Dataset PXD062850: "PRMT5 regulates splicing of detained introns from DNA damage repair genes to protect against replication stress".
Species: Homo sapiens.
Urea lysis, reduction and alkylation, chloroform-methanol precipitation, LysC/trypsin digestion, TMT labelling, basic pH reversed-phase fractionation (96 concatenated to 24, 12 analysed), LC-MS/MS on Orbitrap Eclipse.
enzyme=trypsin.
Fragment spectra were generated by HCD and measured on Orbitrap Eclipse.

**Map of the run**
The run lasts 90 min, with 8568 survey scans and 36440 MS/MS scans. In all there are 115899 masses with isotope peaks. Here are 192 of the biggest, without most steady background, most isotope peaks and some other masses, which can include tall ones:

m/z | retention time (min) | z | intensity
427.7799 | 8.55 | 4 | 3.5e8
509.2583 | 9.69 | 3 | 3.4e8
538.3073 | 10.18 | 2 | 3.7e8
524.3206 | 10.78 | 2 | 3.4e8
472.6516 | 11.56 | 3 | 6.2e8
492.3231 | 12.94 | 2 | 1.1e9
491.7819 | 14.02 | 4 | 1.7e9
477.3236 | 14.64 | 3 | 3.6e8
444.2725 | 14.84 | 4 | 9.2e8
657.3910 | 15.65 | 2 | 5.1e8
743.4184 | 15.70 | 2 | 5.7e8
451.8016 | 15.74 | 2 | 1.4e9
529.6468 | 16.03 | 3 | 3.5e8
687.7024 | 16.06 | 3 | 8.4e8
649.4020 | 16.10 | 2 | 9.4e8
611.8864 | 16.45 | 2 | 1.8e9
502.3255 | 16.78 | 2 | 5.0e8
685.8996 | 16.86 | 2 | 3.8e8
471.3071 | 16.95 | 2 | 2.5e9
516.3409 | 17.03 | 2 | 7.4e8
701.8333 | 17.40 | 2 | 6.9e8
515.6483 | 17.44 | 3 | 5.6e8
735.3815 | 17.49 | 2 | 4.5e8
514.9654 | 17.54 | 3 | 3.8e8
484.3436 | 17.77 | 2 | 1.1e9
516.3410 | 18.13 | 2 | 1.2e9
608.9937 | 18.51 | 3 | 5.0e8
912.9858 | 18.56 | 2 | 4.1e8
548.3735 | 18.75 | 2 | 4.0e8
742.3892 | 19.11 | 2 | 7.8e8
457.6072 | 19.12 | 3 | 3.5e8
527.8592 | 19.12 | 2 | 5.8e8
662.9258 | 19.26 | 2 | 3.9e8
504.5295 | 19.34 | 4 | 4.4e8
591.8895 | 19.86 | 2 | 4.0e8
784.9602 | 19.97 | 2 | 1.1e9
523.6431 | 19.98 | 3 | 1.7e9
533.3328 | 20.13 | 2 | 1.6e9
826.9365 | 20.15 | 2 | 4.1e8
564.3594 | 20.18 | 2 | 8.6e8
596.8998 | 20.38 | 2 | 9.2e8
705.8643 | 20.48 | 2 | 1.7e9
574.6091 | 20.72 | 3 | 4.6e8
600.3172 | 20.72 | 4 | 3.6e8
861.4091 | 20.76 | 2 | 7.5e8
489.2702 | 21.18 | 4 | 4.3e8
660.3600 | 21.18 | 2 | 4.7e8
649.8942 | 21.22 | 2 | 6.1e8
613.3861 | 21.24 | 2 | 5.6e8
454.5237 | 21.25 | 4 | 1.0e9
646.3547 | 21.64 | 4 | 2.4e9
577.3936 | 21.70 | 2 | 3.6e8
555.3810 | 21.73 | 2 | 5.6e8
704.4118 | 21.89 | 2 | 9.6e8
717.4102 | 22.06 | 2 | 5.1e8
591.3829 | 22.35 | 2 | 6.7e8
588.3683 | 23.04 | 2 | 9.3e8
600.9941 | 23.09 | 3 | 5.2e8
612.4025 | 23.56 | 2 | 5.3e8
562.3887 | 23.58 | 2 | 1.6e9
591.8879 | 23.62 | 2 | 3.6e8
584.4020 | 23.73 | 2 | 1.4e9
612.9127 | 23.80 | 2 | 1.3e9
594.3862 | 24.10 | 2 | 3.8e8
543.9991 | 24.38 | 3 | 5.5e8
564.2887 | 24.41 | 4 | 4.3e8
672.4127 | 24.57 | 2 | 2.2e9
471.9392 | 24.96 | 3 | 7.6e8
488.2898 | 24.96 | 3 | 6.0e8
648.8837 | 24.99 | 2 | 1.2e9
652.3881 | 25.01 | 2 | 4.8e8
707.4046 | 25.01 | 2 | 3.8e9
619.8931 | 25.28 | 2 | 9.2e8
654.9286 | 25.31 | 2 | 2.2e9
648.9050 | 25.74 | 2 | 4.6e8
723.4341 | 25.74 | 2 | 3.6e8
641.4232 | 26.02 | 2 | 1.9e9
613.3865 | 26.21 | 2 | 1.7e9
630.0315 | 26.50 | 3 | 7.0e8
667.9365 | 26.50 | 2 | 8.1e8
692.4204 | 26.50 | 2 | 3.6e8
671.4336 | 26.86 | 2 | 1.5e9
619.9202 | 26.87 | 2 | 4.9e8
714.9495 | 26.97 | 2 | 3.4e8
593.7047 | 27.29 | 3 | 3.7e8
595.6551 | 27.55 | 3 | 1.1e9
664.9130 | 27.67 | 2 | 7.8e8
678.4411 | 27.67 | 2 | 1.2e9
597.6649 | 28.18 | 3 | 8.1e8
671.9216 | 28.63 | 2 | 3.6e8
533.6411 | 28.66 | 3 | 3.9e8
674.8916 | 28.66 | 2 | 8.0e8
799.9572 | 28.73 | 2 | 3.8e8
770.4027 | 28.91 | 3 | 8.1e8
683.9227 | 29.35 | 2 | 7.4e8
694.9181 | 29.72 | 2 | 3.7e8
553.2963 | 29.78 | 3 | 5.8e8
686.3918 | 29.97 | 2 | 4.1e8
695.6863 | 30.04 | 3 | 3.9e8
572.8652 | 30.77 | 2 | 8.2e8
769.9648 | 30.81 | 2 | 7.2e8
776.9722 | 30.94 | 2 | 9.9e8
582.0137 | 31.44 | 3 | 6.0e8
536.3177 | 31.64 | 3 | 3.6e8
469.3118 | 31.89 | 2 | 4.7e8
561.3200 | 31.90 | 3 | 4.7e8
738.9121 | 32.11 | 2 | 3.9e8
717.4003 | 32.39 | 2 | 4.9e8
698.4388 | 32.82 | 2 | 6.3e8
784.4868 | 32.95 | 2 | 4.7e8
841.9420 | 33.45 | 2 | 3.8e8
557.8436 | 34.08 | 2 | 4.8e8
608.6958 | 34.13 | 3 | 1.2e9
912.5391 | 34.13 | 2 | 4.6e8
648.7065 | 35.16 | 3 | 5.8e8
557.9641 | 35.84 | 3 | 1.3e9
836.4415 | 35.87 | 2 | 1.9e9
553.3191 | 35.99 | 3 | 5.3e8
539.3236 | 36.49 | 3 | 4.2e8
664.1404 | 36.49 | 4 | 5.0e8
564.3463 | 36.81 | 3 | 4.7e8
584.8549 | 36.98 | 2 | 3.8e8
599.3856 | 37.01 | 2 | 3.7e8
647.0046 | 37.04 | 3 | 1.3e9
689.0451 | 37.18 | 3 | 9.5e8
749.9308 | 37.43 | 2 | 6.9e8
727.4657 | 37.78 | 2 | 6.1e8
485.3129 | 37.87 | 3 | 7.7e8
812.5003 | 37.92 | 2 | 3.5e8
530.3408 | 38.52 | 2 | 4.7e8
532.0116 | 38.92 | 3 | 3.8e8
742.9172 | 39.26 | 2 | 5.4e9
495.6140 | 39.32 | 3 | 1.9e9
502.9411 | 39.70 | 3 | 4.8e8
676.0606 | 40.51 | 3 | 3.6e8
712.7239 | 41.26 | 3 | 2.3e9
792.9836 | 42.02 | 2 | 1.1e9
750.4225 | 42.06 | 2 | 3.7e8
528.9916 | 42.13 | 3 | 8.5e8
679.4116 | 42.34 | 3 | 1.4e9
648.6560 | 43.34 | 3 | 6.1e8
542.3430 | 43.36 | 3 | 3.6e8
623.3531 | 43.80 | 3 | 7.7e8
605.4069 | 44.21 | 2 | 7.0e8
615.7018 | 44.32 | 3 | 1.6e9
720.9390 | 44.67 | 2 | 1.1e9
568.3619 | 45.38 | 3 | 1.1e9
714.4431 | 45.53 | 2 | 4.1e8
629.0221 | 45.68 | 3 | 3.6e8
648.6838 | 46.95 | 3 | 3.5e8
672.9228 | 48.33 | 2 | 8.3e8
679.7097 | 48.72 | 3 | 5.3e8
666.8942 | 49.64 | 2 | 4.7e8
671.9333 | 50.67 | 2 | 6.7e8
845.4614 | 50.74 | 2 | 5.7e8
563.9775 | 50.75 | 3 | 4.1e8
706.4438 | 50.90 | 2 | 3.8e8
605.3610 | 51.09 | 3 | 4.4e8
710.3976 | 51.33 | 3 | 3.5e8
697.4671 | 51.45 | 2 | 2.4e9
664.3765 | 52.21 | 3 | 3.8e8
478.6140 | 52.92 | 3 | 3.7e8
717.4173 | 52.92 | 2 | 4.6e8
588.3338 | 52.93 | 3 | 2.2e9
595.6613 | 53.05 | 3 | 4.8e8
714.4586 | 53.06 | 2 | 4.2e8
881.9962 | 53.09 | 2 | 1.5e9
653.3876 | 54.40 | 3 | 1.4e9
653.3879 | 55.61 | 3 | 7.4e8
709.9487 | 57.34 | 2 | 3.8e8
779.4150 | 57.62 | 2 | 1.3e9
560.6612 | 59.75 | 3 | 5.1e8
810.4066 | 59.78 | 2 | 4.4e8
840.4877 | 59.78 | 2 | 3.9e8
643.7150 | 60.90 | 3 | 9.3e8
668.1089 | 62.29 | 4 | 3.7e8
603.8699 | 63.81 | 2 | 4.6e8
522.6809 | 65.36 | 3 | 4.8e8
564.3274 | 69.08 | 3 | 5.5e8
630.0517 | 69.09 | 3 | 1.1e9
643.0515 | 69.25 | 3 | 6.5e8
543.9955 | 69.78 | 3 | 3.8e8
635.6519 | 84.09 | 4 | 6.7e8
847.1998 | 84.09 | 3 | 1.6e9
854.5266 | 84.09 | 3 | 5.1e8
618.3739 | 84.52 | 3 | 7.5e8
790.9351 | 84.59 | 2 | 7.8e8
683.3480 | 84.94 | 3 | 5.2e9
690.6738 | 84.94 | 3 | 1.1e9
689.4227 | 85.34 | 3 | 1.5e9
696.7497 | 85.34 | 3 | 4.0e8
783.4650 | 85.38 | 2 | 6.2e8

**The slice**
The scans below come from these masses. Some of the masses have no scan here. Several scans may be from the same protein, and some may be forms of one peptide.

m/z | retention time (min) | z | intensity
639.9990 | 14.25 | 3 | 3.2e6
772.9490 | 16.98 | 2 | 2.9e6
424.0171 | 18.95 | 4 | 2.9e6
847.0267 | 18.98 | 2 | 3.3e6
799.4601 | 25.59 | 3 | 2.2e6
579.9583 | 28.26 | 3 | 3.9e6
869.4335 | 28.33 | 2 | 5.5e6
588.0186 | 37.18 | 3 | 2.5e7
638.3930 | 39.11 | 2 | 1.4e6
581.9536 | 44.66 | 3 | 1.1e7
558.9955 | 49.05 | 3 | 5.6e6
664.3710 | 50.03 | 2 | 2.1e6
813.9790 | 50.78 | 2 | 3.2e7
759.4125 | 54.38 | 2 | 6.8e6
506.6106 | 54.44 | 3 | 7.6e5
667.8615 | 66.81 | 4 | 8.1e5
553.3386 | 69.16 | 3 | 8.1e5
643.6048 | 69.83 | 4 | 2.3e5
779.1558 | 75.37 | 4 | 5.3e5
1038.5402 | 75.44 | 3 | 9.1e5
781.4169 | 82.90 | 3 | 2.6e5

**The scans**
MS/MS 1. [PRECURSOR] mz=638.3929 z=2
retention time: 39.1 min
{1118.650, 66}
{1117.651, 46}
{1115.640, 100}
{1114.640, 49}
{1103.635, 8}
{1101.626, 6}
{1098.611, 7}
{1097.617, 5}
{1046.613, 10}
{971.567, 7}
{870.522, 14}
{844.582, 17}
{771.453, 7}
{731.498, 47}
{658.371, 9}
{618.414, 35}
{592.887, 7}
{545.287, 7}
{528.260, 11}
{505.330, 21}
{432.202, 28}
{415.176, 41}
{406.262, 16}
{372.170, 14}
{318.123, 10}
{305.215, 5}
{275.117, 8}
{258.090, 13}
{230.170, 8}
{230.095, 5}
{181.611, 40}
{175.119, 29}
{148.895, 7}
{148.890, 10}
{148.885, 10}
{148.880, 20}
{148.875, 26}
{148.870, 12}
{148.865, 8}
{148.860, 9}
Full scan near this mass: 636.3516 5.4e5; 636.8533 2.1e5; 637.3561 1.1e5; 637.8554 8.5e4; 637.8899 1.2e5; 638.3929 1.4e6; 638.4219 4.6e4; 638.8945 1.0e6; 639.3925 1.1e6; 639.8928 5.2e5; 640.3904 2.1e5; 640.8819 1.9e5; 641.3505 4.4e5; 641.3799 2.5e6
Possible peptides:
1. (tmtpro)-TVLLLPC(cam)R	99%
From: E3 ubiquitin-protein ligase RNF26 (RNF26, Q9BY78)
Ions assigned: b4+ at 731.498, y3-NH3+ at 415.176, b3+ at 618.414, y1+ at 175.119, y3+ at 432.202, b2+ at 505.330, b5+ at 844.582, b1+ at 406.262, y7+ at 870.522, y4-NH3+ at 528.260, y2-NH3+ at 318.123, y5+ at 658.371, y6+ at 771.453, y4+ at 545.287, intact tag at 305.215

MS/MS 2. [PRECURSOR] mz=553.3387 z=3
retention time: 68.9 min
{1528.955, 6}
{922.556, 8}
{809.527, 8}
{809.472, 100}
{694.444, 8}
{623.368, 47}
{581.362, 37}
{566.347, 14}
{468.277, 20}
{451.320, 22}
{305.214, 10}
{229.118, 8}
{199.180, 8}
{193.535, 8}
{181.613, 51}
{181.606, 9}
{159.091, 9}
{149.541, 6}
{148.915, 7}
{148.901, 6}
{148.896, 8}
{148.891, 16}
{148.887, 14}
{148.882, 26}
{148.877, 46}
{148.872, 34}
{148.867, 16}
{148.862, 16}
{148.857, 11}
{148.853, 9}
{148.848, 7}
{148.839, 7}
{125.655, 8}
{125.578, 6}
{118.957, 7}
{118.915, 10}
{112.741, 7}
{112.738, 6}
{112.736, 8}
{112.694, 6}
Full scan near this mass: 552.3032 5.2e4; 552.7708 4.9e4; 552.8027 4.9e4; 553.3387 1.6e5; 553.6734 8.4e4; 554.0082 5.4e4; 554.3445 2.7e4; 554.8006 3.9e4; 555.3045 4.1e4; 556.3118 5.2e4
Possible peptides:
1. (tmtpro)-YILDIIGDK(tmtpro)	99%
From: Probable JmjC domain-containing histone demethylation protein 2C (JMJD1C, Q15652)
Ions assigned: b4+ at 809.472, y3+ at 623.368, b2+ at 581.362, y1+ at 451.320, b1+ at 468.277, y2+ at 566.347, intact tag at 305.214, b5+ at 922.556, b3+ at 694.444

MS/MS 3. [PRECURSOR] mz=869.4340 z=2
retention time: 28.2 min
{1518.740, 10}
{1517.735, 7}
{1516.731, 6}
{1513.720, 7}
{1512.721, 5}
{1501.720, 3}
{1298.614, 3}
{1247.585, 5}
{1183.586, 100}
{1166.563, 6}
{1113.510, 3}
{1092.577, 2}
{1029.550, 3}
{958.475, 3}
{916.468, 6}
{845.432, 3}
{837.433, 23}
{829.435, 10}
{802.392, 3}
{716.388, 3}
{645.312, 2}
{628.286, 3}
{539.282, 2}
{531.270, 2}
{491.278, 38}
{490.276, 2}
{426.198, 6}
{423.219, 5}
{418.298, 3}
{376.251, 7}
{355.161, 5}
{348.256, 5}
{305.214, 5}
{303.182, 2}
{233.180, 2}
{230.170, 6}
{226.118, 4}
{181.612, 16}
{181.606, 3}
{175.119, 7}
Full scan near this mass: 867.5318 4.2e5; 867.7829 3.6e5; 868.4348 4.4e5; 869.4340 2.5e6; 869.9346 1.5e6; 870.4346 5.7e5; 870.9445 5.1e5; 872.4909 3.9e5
Possible peptides:
1. (tmtpro)-ADPQEAINC(cam)LM(ox)R	99%
From: Alpha-soluble NSF attachment protein (NAPA, P54920)
Ions assigned: y10-CH4SO+ at 1183.586, b2+ at 491.278, prec-CH4SO++ at 837.433, y7-CH4SO+ at 829.435, b1+ at 376.251, y1+ at 175.119, b6+ at 916.468, internal PQEA at 426.198, internal PQE at 355.161, intact tag at 305.214, a1+ at 348.256, y10+ at 1247.585, b5+ at 845.432, b7+ at 1029.550, y11-CH4SO+ at 1298.614, b4+ at 716.388, y8-CH4SO+ at 958.475, y5-CH4SO+ at 645.312, internal PQEAI at 539.282, y4-CH4SO+ at 531.270

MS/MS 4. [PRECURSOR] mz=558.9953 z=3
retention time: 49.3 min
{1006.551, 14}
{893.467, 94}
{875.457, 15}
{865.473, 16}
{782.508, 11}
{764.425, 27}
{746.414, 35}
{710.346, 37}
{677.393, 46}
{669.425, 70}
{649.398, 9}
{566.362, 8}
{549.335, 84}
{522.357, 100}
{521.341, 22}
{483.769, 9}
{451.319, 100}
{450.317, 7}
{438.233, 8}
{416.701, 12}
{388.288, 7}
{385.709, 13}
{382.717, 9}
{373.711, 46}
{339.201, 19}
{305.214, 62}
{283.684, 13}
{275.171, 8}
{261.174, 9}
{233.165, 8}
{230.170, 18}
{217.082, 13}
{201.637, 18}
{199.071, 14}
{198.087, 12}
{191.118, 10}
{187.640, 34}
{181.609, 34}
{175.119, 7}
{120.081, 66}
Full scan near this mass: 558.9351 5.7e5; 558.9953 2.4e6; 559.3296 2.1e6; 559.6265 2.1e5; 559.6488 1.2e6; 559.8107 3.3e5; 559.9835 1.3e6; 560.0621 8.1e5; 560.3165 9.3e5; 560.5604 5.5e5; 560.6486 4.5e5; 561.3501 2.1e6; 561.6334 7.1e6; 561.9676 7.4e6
Possible peptides:
1. (tmtpro)-PFQSEIFAK(tmtpro)	50%
2. (tmtpro)-PFQSELFAK(tmtpro)	50%
These differ only by I and L, which have the same mass.
From: Mitogen-activated protein kinase 13 (MAPK13, O15264) (or a close relative)
Ions assigned for the leading candidate: y1+ at 451.319, y2+ at 522.357, b5+ at 893.467, b2+ at 549.335, y3+ at 669.425, F immonium at 120.081, intact tag at 305.214, b3+ at 677.393, b4-H2O+ at 746.414, b4+ at 764.425, a2+ at 521.341, a5+ at 865.473, b5-H2O+ at 875.457, b6+ at 1006.551, internal SE-H2O at 199.071, internal SE at 217.082, y4+ at 782.508, a3+ at 649.398

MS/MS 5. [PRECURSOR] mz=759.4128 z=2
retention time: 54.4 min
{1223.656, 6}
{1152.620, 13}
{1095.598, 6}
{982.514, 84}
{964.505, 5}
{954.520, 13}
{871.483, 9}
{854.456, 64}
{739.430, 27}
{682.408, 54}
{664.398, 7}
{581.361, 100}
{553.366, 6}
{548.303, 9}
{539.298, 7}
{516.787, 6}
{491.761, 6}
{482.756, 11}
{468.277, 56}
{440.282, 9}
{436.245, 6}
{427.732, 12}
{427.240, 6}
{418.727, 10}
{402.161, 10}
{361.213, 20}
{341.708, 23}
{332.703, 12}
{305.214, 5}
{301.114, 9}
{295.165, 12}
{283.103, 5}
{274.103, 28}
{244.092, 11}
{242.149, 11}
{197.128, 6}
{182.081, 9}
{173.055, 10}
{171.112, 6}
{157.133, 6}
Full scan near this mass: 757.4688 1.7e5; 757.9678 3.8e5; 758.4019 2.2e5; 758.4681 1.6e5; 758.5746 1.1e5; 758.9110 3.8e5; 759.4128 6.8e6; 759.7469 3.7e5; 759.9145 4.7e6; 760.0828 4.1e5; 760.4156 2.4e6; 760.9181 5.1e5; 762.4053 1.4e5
Possible peptides:
1. (tmtpro)-YITGDQLGALY	99%
From: Gamma-enolase (ENO2, P09104)
Ions assigned: b2+ at 581.361, b6+ at 982.514, b5+ at 854.456, b1+ at 468.277, b3+ at 682.408, internal TGD at 274.103, b4+ at 739.430, b8+ at 1152.620, a6+ at 954.520, y2+ at 295.165, internal QL at 242.149, internal DQ at 244.092, internal GD at 173.055, internal TGDQ at 402.161, internal GDQ at 301.114, y1+ at 182.081, a1+ at 440.282, b3-H2O+ at 664.398, internal LG at 171.112, a2+ at 553.366, b9+ at 1223.656, b7+ at 1095.598, b6-H2O+ at 964.505, intact tag at 305.214

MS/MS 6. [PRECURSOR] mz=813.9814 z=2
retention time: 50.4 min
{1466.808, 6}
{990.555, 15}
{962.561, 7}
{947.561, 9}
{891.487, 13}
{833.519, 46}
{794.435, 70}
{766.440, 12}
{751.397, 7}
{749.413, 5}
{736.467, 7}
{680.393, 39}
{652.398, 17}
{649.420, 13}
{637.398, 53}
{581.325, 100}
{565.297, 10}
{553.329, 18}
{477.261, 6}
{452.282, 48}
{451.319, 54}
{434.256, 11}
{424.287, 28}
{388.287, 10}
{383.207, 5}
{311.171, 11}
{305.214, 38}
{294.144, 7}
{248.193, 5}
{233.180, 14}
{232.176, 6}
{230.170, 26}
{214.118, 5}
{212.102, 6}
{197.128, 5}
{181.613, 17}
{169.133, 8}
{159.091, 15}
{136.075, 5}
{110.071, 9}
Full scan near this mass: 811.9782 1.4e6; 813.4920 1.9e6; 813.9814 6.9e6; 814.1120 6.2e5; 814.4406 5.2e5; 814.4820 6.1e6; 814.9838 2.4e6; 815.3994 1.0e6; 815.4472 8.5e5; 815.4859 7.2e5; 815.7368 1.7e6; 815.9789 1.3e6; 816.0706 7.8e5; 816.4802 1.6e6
Possible peptides:
1. (tmtpro)-FEVNPVWK(tmtpro)	99%
From: CTP synthase 1 (CTPS1, P17812)
Ions assigned: b2+ at 581.325, b4+ at 794.435, y1+ at 451.319, y2+ at 637.398, b1+ at 452.282, y4+ at 833.519, b3+ at 680.393, intact tag at 305.214, a1+ at 424.287, a2+ at 553.329, a3+ at 652.398, b6+ at 990.555, W immonium at 159.091, b5+ at 891.487, a4+ at 766.440, internal VNP at 311.171, y5+ at 947.561, internal PV-CO at 169.133, y3+ at 736.467, a6+ at 962.561, internal NP at 212.102, internal PV at 197.128, internal VN at 214.118, internal PVW at 383.207

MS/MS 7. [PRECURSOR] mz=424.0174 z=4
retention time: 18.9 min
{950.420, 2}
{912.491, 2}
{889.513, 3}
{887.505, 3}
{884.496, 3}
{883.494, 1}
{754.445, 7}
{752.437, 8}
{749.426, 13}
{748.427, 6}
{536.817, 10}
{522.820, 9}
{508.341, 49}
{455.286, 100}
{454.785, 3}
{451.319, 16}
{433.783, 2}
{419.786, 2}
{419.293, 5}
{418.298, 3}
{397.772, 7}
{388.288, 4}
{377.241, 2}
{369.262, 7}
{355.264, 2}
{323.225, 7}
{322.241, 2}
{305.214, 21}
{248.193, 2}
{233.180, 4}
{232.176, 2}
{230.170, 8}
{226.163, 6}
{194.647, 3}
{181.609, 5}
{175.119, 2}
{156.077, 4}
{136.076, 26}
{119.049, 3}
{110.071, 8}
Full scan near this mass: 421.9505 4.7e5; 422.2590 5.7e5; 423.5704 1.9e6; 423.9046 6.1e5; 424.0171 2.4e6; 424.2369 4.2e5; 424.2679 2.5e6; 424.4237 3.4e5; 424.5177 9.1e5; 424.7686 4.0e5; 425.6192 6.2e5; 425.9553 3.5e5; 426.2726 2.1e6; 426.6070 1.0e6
Possible peptides:
1. (tmtpro)-K(tmtpro)GDYLGK(tmtpro)	98%
From: CTP synthase 1 (CTPS1, P17812)
Ions assigned: b3++ at 455.286, y2+ at 508.341, Y immonium at 136.076, intact tag at 305.214, y1+ at 451.319, b4++ at 536.817, b1++ at 369.262, b2++ at 397.772, y1++ at 226.163

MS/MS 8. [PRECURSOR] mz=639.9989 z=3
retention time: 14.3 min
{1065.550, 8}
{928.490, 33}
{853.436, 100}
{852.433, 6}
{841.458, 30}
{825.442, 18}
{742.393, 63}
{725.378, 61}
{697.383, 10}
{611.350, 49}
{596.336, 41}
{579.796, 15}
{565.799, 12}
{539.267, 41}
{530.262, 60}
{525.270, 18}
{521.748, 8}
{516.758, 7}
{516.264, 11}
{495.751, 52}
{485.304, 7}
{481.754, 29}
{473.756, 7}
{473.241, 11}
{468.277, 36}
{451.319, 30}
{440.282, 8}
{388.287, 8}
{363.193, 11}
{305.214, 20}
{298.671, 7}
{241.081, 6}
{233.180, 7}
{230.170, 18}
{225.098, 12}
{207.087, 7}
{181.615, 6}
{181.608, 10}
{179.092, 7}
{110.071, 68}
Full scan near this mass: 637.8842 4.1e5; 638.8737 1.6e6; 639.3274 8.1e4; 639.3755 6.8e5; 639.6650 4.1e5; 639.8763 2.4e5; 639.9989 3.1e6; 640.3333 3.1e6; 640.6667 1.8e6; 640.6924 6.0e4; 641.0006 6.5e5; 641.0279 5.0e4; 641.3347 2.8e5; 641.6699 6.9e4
Possible peptides:
1. (tmtpro)-YQEQHSVMC(cam)K(tmtpro)	99%
From: Peroxisomal biogenesis factor 19 (PEX19, P40855)
Ions assigned: b4+ at 853.436, H immonium at 110.071, y3+ at 742.393, b3+ at 725.378, b6-H2O++ at 530.262, b5++ at 495.751, y2+ at 611.350, b6++ at 539.267, b2+ at 596.336, b1+ at 468.277, y5+ at 928.490, y4+ at 841.458, y1+ at 451.319, intact tag at 305.214, a4+ at 825.442, b7-H2O++ at 579.796, internal HS at 225.098, a3+ at 697.383, a1+ at 440.282, y6+ at 1065.550, internal HS-H2O at 207.087

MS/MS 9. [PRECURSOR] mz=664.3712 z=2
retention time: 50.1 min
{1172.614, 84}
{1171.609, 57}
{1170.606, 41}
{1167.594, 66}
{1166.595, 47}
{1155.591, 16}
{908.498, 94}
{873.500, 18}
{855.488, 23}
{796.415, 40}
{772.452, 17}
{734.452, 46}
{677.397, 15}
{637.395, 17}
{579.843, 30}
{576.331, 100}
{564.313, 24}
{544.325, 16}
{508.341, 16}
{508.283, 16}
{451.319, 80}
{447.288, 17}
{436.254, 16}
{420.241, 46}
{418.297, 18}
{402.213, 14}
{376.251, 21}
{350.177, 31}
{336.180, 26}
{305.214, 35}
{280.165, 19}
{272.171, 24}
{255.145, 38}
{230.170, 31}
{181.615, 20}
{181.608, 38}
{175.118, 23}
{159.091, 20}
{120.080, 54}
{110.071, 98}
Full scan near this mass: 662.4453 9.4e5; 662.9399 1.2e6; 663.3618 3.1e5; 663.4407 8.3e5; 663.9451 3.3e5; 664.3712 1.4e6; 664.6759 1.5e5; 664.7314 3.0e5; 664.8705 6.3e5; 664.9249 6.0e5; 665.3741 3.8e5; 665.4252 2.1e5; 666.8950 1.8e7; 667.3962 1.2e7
Possible peptides:
1. (tmtpro)-DFTQLFPR	99%
From: Mitogen-activated protein kinase 13 (MAPK13, O15264)
Ions assigned: y7+ at 908.498, F immonium at 120.080, b1+ at 420.241, b4+ at 796.415, y2-NH3+ at 255.145, intact tag at 305.214, y2+ at 272.171, y1+ at 175.118, y3-NH3+ at 402.213

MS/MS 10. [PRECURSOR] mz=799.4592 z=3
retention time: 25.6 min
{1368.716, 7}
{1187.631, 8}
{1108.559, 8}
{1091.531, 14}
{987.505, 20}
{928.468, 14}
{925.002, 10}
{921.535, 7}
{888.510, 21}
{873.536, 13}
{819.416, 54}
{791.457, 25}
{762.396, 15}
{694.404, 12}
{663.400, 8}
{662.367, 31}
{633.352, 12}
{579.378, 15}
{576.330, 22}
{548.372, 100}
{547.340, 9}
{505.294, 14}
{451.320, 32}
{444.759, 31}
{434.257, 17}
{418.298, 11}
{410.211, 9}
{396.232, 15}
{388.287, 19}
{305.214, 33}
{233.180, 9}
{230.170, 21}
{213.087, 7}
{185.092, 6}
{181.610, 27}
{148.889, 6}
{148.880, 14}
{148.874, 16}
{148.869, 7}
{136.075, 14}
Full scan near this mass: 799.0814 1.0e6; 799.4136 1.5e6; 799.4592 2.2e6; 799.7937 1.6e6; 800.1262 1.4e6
Possible peptides:
1. (tmtpro)-LEDHEYK(tmtpro)PLDPK(tmtpro)	99%
From: Calcium homeostasis endoplasmic reticulum protein (CHERP, Q8IWX8)
Ions assigned: y2+ at 548.372, intact tag at 305.214, y1+ at 451.320, b3+ at 662.367, Y immonium at 136.075, b6+ at 1091.531, b5+ at 928.468, y5+ at 873.536, b1+ at 418.298, b10++ at 925.002, b2+ at 547.340, y3+ at 663.400

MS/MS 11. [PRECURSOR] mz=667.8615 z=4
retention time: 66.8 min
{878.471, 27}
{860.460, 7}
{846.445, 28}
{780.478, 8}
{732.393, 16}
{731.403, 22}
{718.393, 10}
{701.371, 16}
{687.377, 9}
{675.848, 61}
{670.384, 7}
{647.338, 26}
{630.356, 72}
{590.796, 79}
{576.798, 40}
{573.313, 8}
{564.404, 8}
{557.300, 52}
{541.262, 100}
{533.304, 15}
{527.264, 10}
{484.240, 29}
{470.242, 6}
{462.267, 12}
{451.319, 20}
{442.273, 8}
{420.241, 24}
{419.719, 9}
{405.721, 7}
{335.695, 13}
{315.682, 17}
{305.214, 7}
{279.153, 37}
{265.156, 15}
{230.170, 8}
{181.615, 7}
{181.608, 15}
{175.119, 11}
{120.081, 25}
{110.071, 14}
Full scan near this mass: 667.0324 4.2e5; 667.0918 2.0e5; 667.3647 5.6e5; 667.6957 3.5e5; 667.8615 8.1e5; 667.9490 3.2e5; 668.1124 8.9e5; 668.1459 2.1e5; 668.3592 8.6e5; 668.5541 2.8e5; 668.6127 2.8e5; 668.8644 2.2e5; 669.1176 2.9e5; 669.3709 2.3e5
Possible peptides:
1. (tmtpro)-HMQHENVIGLLDVFTPASSLR	99%
From: Mitogen-activated protein kinase 13 (MAPK13, O15264)
Ions assigned: b6++ at 541.262, b7++ at 590.796, y6+ at 630.356, b9++ at 675.848, b5++ at 484.240, b12++ at 846.445, y8+ at 878.471, b8++ at 647.338, F immonium at 120.081, y7+ at 731.403, y6++ at 315.682, b3+ at 701.371, b10++ at 732.393, y5+ at 533.304, H immonium at 110.071, y4+ at 462.267, y1+ at 175.119, b4++ at 419.719, b1+ at 442.273, b2+ at 573.313, y8-H2O+ at 860.460, intact tag at 305.214

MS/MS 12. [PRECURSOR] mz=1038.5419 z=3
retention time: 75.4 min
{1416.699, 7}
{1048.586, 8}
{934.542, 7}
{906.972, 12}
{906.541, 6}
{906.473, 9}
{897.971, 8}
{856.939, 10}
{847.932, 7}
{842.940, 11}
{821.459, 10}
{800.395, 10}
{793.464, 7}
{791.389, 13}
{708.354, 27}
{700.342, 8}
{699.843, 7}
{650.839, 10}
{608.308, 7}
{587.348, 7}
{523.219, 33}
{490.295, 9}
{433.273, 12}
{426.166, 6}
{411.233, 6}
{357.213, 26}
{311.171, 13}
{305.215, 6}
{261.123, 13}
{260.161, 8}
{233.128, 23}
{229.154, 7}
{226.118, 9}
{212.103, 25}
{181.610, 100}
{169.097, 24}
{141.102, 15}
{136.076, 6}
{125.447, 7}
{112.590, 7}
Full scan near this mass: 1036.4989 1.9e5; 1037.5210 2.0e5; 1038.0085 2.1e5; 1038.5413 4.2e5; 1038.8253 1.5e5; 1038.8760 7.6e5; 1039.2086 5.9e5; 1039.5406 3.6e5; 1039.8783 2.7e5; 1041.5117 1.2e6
Possible peptides:
1. (tmtpro)-QGPPHINHDDPSLVPNVPYFDLPAGL	99%
From: Calcium homeostasis endoplasmic reticulum protein (CHERP, Q8IWX8)
Ions assigned: internal PYFD at 523.219, b10++ at 708.354, y4+ at 357.213, internal VPN at 311.171, b12-H2O++ at 791.389, b1+ at 433.273, b14++ isotope at 906.972, b12++ at 800.395, b9++ at 650.839, b5+ at 821.459, b13++ at 856.939, internal PAG at 226.118, b14++ at 906.473, b2+ at 490.295, b10-NH3++ isotope at 700.342, y3+ at 260.161, b7+ at 1048.586, b13-H2O++ at 847.932, b6+ at 934.542, b3+ at 587.348, b10-NH3++ at 699.843, a5+ at 793.464, b5++ at 411.233, intact tag at 305.215, internal YFD at 426.166, Y immonium at 136.076

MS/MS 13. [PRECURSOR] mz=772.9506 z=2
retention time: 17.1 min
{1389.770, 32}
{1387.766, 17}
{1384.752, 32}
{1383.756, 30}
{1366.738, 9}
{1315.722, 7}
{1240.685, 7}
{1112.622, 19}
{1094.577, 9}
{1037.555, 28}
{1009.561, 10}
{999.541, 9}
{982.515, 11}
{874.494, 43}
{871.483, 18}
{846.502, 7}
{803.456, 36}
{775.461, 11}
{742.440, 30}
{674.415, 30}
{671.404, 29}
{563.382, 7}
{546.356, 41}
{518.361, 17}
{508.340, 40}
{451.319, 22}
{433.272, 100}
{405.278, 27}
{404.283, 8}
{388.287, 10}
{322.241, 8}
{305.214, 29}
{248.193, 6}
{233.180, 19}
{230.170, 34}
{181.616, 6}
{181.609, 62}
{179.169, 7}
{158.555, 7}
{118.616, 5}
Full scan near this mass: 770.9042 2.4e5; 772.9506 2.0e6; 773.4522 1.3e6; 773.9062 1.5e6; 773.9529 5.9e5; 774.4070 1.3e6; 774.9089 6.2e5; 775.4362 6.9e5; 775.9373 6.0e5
Possible peptides:
1. (tmtpro)-QIQEAYGK(tmtpro)	99%
From: Inhibitor of growth protein 4 (ING4, Q9UNL4)
Ions assigned: b1+ at 433.272, b5+ at 874.494, b2+ at 546.356, y2+ at 508.340, b4+ at 803.456, y4+ at 742.440, b3+ at 674.415, y3+ at 671.404, intact tag at 305.214, b6+ at 1037.555, a1+ at 405.278, y1+ at 451.319, y7+ at 1112.622, y5+ at 871.483, a2+ at 518.361, a4+ at 775.461, y6-NH3+ at 982.515, a6+ at 1009.561, y6+ at 999.541, b7+ at 1094.577, a5+ at 846.502

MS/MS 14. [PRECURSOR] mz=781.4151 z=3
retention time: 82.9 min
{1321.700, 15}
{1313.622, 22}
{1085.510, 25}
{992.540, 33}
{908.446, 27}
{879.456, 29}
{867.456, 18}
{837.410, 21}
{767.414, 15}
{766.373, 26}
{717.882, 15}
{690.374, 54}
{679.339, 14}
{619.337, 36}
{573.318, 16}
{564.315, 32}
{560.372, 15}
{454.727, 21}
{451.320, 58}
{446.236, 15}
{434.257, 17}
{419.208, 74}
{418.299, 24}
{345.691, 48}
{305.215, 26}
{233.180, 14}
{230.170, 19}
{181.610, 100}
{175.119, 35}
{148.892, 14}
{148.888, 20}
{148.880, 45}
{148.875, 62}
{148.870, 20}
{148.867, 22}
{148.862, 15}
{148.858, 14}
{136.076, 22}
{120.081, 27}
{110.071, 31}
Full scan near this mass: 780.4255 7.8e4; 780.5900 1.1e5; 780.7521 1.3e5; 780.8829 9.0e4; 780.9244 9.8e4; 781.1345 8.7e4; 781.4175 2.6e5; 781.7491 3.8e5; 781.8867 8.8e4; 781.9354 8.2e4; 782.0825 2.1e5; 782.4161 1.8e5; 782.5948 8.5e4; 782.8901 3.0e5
Possible peptides:
1. (tmtpro)-ANEAM(ox)AIDTLLISDELFR	99%
From: Protein pelota homolog (PELO, Q9BRX2)
Ions assigned: b4+ at 690.374, b3+ at 619.337, y1+ at 175.119, y8+ at 992.540, y4+ at 564.315, y7+ at 879.456, F immonium at 120.081, b6+ at 908.446, intact tag at 305.215, y6+ at 766.373, b5+ at 837.410, y11+ at 1321.700, y5+ at 679.339

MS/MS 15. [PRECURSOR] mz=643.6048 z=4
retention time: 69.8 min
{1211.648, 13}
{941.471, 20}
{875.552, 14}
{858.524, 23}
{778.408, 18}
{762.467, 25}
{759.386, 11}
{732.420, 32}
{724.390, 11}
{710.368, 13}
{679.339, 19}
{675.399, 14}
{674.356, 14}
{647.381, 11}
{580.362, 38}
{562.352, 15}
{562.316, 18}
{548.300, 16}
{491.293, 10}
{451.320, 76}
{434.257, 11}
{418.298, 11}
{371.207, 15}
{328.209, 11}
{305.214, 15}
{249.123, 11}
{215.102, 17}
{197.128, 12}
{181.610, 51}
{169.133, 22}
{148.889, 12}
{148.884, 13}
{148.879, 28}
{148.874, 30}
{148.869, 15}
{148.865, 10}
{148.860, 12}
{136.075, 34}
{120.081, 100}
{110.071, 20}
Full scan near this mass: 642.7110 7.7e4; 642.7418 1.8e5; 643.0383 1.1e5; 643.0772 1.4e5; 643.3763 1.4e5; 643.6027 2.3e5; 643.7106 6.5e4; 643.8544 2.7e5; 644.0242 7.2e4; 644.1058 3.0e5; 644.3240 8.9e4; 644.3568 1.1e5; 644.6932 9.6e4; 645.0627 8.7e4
Possible peptides:
1. (tmtpro)-AGDMVYIVGHVPPGFFEK(tmtpro)	90%
From: Acid sphingomyelinase-like phosphodiesterase 3b (SMPDL3B, Q92485)
Ions assigned: F immonium at 120.081, y1+ at 451.320, y2+ at 580.362, Y immonium at 136.075, internal VP-CO at 169.133, H immonium at 110.071, b6+ at 941.471, b4+ at 679.339, b5+ at 778.408, b3+ at 548.300, y2-H2O+ at 562.352, intact tag at 305.214, b10++ at 674.356, internal VP at 197.128

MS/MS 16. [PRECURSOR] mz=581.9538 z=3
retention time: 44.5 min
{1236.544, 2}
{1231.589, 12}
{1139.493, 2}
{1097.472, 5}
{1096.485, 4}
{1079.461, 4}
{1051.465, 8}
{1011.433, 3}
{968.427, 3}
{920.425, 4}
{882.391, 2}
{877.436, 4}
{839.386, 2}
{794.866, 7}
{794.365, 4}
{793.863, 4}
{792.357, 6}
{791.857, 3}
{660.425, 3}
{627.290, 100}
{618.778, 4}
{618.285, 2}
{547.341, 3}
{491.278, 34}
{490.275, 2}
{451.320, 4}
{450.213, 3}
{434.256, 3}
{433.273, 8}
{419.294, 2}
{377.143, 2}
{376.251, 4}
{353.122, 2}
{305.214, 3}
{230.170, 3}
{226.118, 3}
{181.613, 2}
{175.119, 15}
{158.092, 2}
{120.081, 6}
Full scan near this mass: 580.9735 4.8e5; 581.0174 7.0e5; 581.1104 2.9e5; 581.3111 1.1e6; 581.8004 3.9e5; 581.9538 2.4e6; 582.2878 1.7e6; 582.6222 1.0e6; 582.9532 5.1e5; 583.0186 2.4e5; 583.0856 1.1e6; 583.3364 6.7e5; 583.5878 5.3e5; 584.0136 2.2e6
Possible peptides:
1. (tmtpro)-ADPQEAINC(cam)LMR with a sodium ion in place of a proton (+21.982 Da) (unlocalised)	40%
From: Alpha-soluble NSF attachment protein (NAPA, P54920), if the peptide is right
Ions assigned: y10++ at 627.290, b2+ at 491.278, y1+ at 175.119, y7+ at 877.436, y10-NH3++ at 618.778, b1+ at 376.251, intact tag at 305.214, internal PQ at 226.118, y8-NH3+ at 1011.433, y10-NH3+ at 1236.544, internal PQE(na) at 377.143, y9-NH3+ at 1139.493, y10-H2O++ at 618.285, y1-NH3+ at 158.092

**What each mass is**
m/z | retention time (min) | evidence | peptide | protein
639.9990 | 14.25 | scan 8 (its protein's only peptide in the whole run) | (tmtpro)-YQEQHSVMC(cam)K(tmtpro) | PEX19 (rests on one peptide)
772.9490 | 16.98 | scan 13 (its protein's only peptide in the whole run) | (tmtpro)-QIQEAYGK(tmtpro) | ING4 (rests on one peptide)
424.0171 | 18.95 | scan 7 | (tmtpro)-K(tmtpro)GDYLGK(tmtpro) | CTPS1
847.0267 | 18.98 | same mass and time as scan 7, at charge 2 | (tmtpro)-K(tmtpro)GDYLGK(tmtpro) | CTPS1
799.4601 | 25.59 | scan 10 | (tmtpro)-LEDHEYK(tmtpro)PLDPK(tmtpro) | CHERP
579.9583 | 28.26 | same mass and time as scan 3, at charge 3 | (tmtpro)-ADPQEAINC(cam)LM(ox)R | NAPA
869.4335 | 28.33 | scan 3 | (tmtpro)-ADPQEAINC(cam)LM(ox)R | NAPA
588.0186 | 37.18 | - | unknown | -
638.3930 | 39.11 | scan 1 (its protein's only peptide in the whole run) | (tmtpro)-TVLLLPC(cam)R | RNF26 (rests on one peptide)
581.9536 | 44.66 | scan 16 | (tmtpro)-ADPQEAINC(cam)LMR with a sodium ion in place of a proton (+21.982 Da); the site is not settled (only a guess) | NAPA, if the peptide is right
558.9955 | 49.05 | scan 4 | (tmtpro)-PFQSEIFAK(tmtpro) (I or L uncertain) | MAPK13 (or a close relative)
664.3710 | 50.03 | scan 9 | (tmtpro)-DFTQLFPR | MAPK13
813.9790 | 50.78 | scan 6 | (tmtpro)-FEVNPVWK(tmtpro) | CTPS1
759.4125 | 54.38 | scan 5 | (tmtpro)-YITGDQLGALY | ENO2
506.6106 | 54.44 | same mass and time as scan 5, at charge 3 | (tmtpro)-YITGDQLGALY | ENO2
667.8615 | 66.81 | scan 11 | (tmtpro)-HMQHENVIGLLDVFTPASSLR | MAPK13
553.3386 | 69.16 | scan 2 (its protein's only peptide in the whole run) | (tmtpro)-YILDIIGDK(tmtpro) | JMJD1C (rests on one peptide)
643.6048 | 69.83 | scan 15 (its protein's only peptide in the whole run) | (tmtpro)-AGDMVYIVGHVPPGFFEK(tmtpro) | SMPDL3B (rests on one peptide)
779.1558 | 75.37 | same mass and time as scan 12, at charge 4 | (tmtpro)-QGPPHINHDDPSLVPNVPYFDLPAGL | CHERP
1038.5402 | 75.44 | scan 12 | (tmtpro)-QGPPHINHDDPSLVPNVPYFDLPAGL | CHERP
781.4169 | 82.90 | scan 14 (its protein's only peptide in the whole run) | (tmtpro)-ANEAM(ox)AIDTLLISDELFR | PELO (rests on one peptide)

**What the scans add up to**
- Scans 4, 9 and 11: 3 peptides of Mitogen-activated protein kinase 13 (MAPK13, O15264). These scans cover residues 59-67, 78-98 and 269-276 of its 365 residues. 1 of the peptides could also come from a close relative.
- Scans 6 and 7: 2 peptides of CTP synthase 1 (CTPS1, P17812). These scans cover residues 103-109 and 482-489 of its 591 residues.
- Scans 10 and 12: 2 peptides of Calcium homeostasis endoplasmic reticulum protein (CHERP, Q8IWX8). These scans cover residues 629-654 and 661-672 of its 916 residues.